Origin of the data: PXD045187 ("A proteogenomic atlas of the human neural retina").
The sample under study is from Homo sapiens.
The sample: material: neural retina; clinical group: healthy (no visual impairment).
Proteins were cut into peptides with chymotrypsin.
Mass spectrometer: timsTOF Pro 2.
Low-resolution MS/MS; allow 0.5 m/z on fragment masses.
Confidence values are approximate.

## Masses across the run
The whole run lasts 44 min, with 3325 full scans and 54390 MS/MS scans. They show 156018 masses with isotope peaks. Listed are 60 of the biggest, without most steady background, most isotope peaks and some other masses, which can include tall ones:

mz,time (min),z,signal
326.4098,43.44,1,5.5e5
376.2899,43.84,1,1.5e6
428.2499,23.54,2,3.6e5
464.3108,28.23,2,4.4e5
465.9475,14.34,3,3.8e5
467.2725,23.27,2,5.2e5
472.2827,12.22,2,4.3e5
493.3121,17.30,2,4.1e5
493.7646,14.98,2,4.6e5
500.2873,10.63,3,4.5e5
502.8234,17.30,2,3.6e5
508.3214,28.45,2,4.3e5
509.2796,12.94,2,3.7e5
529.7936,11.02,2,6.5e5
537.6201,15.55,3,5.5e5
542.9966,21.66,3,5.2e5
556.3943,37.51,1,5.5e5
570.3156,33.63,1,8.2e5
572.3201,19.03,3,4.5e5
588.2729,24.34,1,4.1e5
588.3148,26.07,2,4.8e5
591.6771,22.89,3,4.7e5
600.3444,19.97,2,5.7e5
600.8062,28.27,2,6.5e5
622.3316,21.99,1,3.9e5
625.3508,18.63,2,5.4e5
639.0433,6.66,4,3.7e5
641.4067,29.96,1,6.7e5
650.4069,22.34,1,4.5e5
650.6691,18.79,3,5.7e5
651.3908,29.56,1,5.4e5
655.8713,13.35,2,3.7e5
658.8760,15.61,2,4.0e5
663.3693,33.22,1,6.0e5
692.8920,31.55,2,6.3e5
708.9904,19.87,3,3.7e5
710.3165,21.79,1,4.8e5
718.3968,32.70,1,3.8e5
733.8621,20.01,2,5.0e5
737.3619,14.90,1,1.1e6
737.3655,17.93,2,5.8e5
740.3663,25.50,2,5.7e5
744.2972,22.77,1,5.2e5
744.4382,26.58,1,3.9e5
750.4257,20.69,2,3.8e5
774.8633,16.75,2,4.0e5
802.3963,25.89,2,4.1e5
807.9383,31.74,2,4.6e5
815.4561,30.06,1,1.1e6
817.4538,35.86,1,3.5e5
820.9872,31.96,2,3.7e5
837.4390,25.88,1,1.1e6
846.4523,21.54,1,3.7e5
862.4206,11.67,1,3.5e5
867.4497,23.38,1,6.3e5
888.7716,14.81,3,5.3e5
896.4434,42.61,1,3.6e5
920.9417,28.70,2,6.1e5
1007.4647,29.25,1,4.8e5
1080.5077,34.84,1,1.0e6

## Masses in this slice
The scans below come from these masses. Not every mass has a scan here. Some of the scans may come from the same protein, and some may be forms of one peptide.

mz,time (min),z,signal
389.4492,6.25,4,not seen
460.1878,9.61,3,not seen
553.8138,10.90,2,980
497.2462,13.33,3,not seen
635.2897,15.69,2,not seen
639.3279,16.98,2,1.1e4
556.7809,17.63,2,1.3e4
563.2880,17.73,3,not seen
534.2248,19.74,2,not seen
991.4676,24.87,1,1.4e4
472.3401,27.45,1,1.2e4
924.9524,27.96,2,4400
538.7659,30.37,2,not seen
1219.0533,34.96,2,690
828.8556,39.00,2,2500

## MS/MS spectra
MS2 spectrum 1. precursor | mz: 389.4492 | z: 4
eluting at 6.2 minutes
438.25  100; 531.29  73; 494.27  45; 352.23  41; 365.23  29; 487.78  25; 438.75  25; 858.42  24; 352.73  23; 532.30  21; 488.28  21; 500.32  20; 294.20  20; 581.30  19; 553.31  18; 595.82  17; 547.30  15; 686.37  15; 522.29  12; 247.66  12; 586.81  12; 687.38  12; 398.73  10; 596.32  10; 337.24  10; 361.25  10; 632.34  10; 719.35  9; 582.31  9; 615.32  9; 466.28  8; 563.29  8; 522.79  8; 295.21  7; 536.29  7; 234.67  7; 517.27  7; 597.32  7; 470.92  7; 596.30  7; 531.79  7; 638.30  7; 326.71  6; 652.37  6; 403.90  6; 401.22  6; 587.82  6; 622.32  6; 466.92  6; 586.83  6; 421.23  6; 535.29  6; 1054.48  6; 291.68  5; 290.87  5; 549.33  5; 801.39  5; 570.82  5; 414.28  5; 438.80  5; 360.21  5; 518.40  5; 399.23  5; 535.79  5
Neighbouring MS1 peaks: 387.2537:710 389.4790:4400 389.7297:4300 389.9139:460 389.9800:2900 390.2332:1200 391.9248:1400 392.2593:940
Interpreted peaks:
* 361.25 = y3 +VSR
* 517.27 = y4 +R
* 352.23 = y6²⁺ +GE
* 438.25 = y8²⁺ +GD
* 487.78 = y9²⁺ +V
* 531.29 = y10²⁺ +S
* 595.82 = y11²⁺ +E
* 294.20 = b2 +RH
* 365.23 = b3 +A
* 494.27 = b4 +E
* 247.66 = b4²⁺
* 581.30 = b5 +S
* 500.32 = y4-NH3
* 686.37 = y6-NH3
* 858.42 = y8-NH3
* 522.29 = y10-H2O²⁺
* 586.81 = y11-H2O²⁺
* 563.29 = b5-H2O
* 719.35 = b7-H2O
* 337.24 = a3
* 466.28 = a4
* 553.31 = a5
* 582.31 = b5 isotope
Sequences that fit:
  RHAESVGDGERVSR [0.99]
From: Alpha-2-macroglobulin receptor-associated protein (LRPAP1, P30533)

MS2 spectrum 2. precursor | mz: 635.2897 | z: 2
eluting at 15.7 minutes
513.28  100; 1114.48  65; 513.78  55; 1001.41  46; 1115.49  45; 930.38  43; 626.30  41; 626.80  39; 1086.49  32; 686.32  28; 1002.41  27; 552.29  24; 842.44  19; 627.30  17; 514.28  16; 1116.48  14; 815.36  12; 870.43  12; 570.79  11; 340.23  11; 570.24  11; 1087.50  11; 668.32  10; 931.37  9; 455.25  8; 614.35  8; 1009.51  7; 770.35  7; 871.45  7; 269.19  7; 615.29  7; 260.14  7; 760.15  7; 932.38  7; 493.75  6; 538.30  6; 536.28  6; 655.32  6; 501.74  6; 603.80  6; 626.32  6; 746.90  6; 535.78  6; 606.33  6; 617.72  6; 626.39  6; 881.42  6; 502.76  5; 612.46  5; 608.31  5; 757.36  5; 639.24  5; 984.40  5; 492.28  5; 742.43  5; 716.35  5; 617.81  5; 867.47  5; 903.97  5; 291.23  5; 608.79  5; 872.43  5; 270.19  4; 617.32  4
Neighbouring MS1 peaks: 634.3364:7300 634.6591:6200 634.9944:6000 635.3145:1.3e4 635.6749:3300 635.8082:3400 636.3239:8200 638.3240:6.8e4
Interpreted peaks:
* 269.19 = y2 +LH
* 340.23 = y3 +A
* 455.25 = y4 +D
* 655.32 = y6 +AE
* 770.35 = y7 +D
* 513.28 = y9²⁺ +VR
* 570.79 = y10²⁺ +D
* 615.29 = b5
* 686.32 = b6 +A
* 815.36 = b7 +E
* 930.38 = b8 +D
* 1001.41 = b9 +A
* 1114.48 = b10 +L
* 668.32 = b6-H2O
* 984.40 = b9-NH3
* 626.30 = precursor-H2O²⁺
* 931.37 = b8 isotope
* 1002.41 = b9 isotope
* 1115.49 = b10 isotope
Sequences that fit:
  EDVRDAEDALH [0.99]
From: Serine/arginine-rich splicing factor 10 (SRSF10, O75494)

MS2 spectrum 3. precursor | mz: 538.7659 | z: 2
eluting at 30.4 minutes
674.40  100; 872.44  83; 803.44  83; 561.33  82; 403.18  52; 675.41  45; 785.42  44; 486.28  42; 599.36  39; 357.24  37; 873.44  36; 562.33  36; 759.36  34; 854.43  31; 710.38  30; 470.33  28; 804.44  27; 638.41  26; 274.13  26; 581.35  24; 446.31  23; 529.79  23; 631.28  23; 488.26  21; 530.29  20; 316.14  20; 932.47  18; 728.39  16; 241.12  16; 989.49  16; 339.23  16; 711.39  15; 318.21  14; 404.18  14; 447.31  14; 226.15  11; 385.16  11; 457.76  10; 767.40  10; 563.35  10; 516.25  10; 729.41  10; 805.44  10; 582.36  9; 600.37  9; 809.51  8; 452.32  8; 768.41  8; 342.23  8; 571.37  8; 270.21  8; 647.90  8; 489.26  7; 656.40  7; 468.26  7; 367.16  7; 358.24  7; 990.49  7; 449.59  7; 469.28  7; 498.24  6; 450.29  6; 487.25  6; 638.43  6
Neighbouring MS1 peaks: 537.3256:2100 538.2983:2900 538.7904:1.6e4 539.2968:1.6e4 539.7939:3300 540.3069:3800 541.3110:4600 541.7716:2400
Interpreted peaks:
* 318.21 = y2 +LW
* 446.31 = y3 +K
* 561.33 = y4 +D
* 674.40 = y5 +L
* 803.44 = y6 +E
* 932.47 = y7 +E
* 989.49 = y8 +G
* 274.13 = b3 +SGE
* 403.18 = b4 +E
* 516.25 = b5 +L
* 631.28 = b6 +D
* 759.36 = b7 +K
* 872.44 = b8 +L
* 656.40 = y5-H2O
* 385.16 = b4-H2O
* 498.24 = b5-H2O
* 854.43 = b8-H2O
* 488.26 = a5
* 529.79 = precursor-H2O²⁺
* 404.18 = b4 isotope
* 562.33 = y4 isotope
* 675.41 = y5 isotope
* 804.44 = y6 isotope
* 873.44 = b8 isotope
* 990.49 = y8 isotope
Sequences that fit:
  SGEELDKLW [0.99]
From: Alpha-2-macroglobulin receptor-associated protein (LRPAP1, P30533)

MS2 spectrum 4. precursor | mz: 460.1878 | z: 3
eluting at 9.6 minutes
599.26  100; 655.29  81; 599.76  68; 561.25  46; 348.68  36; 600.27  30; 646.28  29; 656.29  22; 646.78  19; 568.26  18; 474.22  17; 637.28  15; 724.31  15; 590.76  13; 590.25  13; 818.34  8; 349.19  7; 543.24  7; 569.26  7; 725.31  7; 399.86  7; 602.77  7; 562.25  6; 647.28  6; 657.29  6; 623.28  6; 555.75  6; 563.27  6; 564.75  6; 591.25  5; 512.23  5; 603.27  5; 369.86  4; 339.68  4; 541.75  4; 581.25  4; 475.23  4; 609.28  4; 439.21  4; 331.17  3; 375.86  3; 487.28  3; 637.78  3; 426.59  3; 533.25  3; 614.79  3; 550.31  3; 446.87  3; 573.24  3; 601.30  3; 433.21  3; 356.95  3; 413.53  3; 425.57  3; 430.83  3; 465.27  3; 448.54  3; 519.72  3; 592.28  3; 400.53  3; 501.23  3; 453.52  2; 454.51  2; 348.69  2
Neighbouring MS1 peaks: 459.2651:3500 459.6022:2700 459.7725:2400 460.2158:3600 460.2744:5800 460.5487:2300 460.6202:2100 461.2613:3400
Interpreted peaks:
* 568.26 = y4
* 655.29 = y5 +S
* 818.34 = y6 +Y
* 646.28 = y10²⁺
* 331.17 = b3 +SSR
* 561.25 = b5 +DD
* 724.31 = b6 +Y
* 599.26 = b10²⁺
* 590.25 = b10-H2O²⁺
* 637.28 = y5-H2O or y10-H2O²⁺
* 562.25 = b5 isotope
* 569.26 = y4 isotope
* 656.29 = y5 isotope
* 725.31 = b6 isotope
Sequences that fit:
  SSRDDYSRDDY [0.99]
From: Eukaryotic translation initiation factor 4B (EIF4B, P23588)

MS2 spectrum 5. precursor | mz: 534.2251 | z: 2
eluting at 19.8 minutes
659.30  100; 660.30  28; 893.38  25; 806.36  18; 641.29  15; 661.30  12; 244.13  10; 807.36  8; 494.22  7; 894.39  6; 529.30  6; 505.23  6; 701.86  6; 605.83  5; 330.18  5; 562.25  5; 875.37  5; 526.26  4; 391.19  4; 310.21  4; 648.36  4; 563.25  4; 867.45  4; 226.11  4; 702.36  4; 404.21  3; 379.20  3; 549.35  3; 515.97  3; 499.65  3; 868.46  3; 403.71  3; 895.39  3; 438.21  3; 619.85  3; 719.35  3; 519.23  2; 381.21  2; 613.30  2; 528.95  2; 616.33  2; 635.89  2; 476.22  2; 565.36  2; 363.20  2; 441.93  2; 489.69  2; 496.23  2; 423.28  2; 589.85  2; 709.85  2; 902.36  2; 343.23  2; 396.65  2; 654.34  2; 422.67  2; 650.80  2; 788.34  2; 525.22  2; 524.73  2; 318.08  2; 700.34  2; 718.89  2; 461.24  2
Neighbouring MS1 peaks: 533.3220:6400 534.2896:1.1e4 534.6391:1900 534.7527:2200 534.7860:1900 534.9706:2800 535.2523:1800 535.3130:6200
Interpreted peaks:
* 505.23 = y4
* 562.25 = y5 +G
* 659.30 = y6 +P
* 806.36 = y7 +F
* 893.38 = y8 +S
* 700.34 = b7
* 902.36 = b9 +SD
* 641.29 = y6-H2O
* 788.34 = y7-H2O
* 875.37 = y8-H2O
* 244.13 = b3-H2O
* 391.19 = b4-H2O
* 381.21 = a4
* 660.30 = y6 isotope
* 807.36 = y7 isotope
* 894.39 = y8 isotope
Sequences that fit:
  SSSFPGHSDF [0.99]
From: DnaJ homolog subfamily B member 2 (DNAJB2, P25686)

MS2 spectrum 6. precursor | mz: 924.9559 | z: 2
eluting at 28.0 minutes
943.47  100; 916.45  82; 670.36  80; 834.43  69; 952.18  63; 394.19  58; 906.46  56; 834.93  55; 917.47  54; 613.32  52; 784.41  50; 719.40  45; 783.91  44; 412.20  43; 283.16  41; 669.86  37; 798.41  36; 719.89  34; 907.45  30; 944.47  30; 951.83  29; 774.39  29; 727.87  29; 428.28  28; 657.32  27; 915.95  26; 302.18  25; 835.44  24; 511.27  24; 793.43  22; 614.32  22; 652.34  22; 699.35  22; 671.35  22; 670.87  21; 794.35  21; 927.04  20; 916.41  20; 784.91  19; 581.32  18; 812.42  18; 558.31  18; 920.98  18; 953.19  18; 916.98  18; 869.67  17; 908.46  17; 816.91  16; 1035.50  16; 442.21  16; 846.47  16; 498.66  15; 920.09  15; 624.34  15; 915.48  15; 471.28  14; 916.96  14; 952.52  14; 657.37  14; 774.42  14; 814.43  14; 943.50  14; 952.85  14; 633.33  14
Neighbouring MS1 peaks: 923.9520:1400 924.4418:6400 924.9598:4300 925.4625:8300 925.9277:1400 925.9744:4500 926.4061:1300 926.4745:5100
Interpreted peaks:
* 283.16 = y2 +TY
* 412.20 = y3 +E
* 511.27 = y4 +V
* 624.34 = y5 +I
* 906.46 = y8 +PGQ
* 1035.50 = y9 +E
* 774.39 = y13²⁺
* 302.18 = b3 +STI
* 814.43 = b7
* 943.47 = b8 +E
* 613.32 = b11²⁺ +PGQ
* 669.86 = b12²⁺ +I
* 719.40 = b13²⁺ +V
* 783.91 = b14²⁺ +E
* 834.43 = b15²⁺ +T
* 915.95 = precursor-H2O²⁺
* 907.45 = y8 isotope
Sequences that fit:
  STIPRMQEPGQIVETY [0.99]
From: Catenin delta-1 (CTNND1, O60716)

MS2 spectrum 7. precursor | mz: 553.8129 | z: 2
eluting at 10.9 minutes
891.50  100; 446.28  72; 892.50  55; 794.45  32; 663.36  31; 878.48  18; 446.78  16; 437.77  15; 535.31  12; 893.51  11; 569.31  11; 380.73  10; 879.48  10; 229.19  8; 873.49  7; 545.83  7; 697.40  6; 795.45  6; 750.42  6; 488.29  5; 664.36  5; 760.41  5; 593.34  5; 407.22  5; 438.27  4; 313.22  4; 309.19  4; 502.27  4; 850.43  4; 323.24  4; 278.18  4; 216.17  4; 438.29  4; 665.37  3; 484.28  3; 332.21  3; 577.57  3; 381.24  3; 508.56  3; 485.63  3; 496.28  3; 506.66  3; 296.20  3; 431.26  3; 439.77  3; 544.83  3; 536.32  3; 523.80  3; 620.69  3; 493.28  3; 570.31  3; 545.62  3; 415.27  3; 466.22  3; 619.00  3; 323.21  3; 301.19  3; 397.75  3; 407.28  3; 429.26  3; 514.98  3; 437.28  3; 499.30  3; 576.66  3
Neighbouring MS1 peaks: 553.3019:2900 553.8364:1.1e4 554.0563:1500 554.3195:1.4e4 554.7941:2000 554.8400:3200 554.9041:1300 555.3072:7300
Interpreted peaks:
* 229.19 = y2 +PL
* 569.31 = y5 +PDQ
* 697.40 = y6 +K
* 794.45 = y7 +P
* 891.50 = y8 +P
* 446.28 = y8²⁺
* 216.17 = b2 +SK
* 313.22 = b3 +P
* 750.42 = b7
* 878.48 = b8 +Q
* 873.49 = y8-H2O
* 296.20 = b3-NH3
* 570.31 = y5 isotope
* 795.45 = y7 isotope
* 879.48 = b8 isotope
* 892.50 = y8 isotope
Sequences that fit:
  SKPPKPDQPL [0.99]
From: Eukaryotic translation initiation factor 4B (EIF4B, P23588)

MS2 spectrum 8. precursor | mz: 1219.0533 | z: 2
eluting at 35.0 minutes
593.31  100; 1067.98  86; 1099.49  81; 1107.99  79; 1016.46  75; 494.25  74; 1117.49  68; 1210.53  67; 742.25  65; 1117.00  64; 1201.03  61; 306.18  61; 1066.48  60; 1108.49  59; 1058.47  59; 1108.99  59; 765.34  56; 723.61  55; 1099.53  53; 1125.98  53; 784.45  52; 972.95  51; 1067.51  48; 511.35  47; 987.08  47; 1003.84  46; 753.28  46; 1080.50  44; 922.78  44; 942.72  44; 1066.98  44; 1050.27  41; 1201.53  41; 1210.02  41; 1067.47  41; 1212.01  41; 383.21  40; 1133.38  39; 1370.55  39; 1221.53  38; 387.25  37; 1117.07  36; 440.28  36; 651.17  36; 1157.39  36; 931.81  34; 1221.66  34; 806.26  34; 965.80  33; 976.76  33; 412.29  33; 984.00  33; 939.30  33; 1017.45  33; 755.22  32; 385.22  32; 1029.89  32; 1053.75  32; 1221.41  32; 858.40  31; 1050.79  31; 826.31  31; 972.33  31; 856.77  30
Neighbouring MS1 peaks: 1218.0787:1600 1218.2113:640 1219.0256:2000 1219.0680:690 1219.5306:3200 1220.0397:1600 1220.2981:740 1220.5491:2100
Interpreted peaks:
* 306.18 = y2 +TW
* 494.25 = y4 +ST
* 593.31 = y5 +V
* 765.34 = y7 +GD
* 1125.98 = y20²⁺
* 412.29 = b4
* 511.35 = b5 +V
* 784.45 = b7 +SW
* 1099.49 = b10 +ADE
* 1210.02 = precursor-H2O²⁺
Sequences that fit:
  VSKPVSWADETDDLEGDVSTTW [0.99]
From: Eukaryotic translation initiation factor 4B (EIF4B, P23588)

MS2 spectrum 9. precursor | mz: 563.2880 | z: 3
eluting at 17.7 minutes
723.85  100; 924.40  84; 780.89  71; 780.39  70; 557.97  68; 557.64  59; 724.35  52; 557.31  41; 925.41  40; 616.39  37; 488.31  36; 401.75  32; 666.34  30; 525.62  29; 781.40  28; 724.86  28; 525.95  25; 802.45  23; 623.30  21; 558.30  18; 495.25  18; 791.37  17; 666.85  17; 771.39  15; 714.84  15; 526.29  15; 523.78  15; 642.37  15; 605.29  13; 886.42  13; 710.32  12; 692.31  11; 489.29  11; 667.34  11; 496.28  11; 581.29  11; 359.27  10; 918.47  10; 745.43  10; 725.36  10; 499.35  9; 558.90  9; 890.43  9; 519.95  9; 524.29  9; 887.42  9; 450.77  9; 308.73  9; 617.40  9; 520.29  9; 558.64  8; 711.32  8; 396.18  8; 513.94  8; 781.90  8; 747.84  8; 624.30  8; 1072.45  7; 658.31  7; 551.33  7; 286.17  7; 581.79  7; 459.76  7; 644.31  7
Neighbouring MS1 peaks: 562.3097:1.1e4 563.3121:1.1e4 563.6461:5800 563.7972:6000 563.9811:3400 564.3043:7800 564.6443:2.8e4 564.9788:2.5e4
Interpreted peaks:
* 359.27 = y3 +ARL
* 488.31 = y4 +E
* 616.39 = y5 +K
* 308.73 = y5²⁺
* 745.43 = y6 +E
* 802.45 = y7 +G
* 401.75 = y7²⁺
* 523.78 = y9²⁺ +ED
* 581.29 = y10²⁺ +D
* 666.34 = y12²⁺ +GL
* 723.85 = y13²⁺ +D
* 780.39 = y14²⁺ +L
* 642.37 = b6
* 771.39 = b7 +E
* 886.42 = b8 +D
* 1072.45 = b10 +GE
* 396.18 = b4-H2O
* 499.35 = a5
* 557.64 = precursor-H2O³⁺
* 489.29 = y4 isotope
* 617.40 = y5 isotope
* 887.42 = b8 isotope
Sequences that fit:
  KLDGLDEDGEKEARL [0.99]
From: Alpha-2-macroglobulin receptor-associated protein (LRPAP1, P30533)

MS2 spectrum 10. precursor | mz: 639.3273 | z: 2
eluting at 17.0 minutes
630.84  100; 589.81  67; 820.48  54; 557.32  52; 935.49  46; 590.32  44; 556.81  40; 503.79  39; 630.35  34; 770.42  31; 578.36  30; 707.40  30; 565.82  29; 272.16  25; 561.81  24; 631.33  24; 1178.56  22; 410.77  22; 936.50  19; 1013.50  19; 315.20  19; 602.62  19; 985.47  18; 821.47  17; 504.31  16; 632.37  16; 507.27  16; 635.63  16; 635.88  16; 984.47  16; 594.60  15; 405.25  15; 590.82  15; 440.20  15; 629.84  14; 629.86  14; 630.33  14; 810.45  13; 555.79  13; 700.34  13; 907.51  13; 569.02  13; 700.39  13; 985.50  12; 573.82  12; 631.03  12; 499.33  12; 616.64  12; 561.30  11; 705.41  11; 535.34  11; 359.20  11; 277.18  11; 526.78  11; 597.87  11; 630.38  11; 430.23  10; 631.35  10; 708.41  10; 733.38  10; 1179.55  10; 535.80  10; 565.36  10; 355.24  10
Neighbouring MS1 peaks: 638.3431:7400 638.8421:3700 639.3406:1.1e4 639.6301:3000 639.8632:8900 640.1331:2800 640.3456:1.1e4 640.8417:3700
Interpreted peaks:
* 578.36 = y4
* 707.40 = y5 +E
* 820.48 = y6 +L
* 410.77 = y6²⁺
* 935.49 = y7 +D
* 503.79 = y8²⁺ +A
* 1178.56 = y10 +GD
* 589.81 = y10²⁺
* 272.16 = b3 +VGD
* 700.34 = b7
* 984.47 = b9 +RQ
* 556.81 = b10²⁺ +K
* 277.18 = y2-NH3
* 405.25 = y3-NH3
* 440.20 = b5-H2O
* 315.20 = a4
* 430.23 = a5
* 561.30 = y4-NH3 or y9²⁺
* 630.35 = precursor-H2O²⁺
* 708.41 = y5 isotope
* 821.47 = y6 isotope
* 936.50 = y7 isotope
* 1179.55 = y10 isotope
Sequences that fit:
  VGDADLERQKF [0.99]
From: Catenin delta-1 (CTNND1, O60716)

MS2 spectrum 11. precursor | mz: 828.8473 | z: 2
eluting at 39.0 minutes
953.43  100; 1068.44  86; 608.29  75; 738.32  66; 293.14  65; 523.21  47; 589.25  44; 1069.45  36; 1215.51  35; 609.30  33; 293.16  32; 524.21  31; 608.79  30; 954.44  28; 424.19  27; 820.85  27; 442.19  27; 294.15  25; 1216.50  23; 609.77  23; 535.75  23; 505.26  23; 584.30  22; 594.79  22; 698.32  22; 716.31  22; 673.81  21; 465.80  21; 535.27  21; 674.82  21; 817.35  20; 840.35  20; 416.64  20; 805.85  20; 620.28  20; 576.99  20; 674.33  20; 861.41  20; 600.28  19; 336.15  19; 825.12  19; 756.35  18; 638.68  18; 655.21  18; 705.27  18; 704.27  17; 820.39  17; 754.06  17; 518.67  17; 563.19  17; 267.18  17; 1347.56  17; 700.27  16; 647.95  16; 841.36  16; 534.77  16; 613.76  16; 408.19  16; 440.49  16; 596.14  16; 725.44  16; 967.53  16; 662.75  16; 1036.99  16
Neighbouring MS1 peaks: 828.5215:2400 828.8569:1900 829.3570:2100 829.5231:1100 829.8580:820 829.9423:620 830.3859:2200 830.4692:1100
Interpreted peaks:
* 442.19 = y3 +MEY
* 589.25 = y4 +F
* 704.27 = y5 +D
* 817.35 = y6 +I
* 505.26 = b4
* 620.28 = b5 +D
* 840.35 = b7 +GY
* 953.43 = b8 +I
* 1068.44 = b9 +D
* 534.77 = b9²⁺
* 1215.51 = b10 +F
* 608.29 = b10²⁺
* 673.81 = b11²⁺ +M
* 738.32 = b12²⁺ +E
* 293.14 = y2-H2O
* 424.19 = y3-H2O
* 954.44 = b8 isotope
* 1069.45 = b9 isotope
* 1216.50 = b10 isotope
Sequences that fit:
  DFNKDGYIDFMEY [0.99]
From: Guanylyl cyclase-activating protein 1 (GUCA1A, P43080)

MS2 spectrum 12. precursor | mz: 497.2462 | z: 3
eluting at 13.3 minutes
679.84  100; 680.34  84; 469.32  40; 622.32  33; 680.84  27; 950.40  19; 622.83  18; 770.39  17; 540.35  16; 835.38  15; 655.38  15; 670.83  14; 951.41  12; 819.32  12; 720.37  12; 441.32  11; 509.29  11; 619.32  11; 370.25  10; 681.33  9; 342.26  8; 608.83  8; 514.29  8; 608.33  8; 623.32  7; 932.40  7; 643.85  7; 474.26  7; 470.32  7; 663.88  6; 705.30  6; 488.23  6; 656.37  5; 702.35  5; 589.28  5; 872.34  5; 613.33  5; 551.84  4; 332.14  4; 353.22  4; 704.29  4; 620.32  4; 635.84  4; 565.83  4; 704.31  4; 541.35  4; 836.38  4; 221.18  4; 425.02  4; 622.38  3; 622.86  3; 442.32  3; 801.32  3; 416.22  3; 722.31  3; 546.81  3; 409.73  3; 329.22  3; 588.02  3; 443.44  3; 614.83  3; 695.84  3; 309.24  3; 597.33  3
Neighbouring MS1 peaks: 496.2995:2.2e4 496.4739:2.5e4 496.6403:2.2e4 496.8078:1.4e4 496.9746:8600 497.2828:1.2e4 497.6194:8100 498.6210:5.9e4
Interpreted peaks:
* 619.32 = y5
* 720.37 = y6 +T
* 835.38 = y7 +D
* 950.40 = y8 +D
* 695.84 = y12²⁺
* 370.25 = b3 +VRN
* 469.32 = b4 +V
* 540.35 = b5 +A
* 655.38 = b6 +D
* 770.39 = b7 +D
* 514.29 = b9²⁺ +TR
* 622.32 = b11²⁺ +SE
* 679.84 = b12²⁺ +D
* 702.35 = y6-H2O
* 932.40 = y8-H2O
* 608.83 = y11-H2O²⁺
* 353.22 = b3-NH3
* 670.83 = b12-H2O²⁺
* 342.26 = a3
* 441.32 = a4
* 470.32 = b4 isotope
* 541.35 = b5 isotope
* 620.32 = y5 isotope
* 656.37 = b6 isotope
* 836.38 = y7 isotope
* 951.41 = y8 isotope
Sequences that fit:
  VRNVADDTRSEDL [0.99]
From: Serine/arginine-rich splicing factor 10 (SRSF10, O75494)

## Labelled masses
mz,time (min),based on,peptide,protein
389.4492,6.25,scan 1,RHAESVGDGERVSR,LRPAP1
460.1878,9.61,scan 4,SSRDDYSRDDY,EIF4B
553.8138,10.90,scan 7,SKPPKPDQPL,EIF4B
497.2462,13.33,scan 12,VRNVADDTRSEDL,SRSF10
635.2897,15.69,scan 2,EDVRDAEDALH,SRSF10
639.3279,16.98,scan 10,VGDADLERQKF,CTNND1
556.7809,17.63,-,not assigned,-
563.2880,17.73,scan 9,KLDGLDEDGEKEARL,LRPAP1
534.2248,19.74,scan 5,SSSFPGHSDF,DNAJB2
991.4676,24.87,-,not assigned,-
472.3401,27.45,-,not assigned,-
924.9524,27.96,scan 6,STIPRMQEPGQIVETY,CTNND1
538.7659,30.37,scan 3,SGEELDKLW,LRPAP1
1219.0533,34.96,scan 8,VSKPVSWADETDDLEGDVSTTW,EIF4B
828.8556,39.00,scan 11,DFNKDGYIDFMEY,GUCA1A

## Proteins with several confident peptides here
- Scans 1, 3 and 9: 3 peptides of Alpha-2-macroglobulin receptor-associated protein (LRPAP1, P30533). These scans cover residues 97-111, 165-173 and 306-319 of its 357 residues.
- Scans 2 and 12: 2 peptides of Serine/arginine-rich splicing factor 10 (SRSF10, O75494). These scans cover residues 14-26 and 59-69 of its 262 residues.
- Scans 4, 7 and 8: 3 peptides of Eukaryotic translation initiation factor 4B (EIF4B, P23588). These scans cover residues 34-55, 311-321 and 462-471 of its 611 residues.
- Scans 6 and 10: 2 peptides of Catenin delta-1 (CTNND1, O60716). These scans cover residues 70-80 and 97-112 of its 968 residues.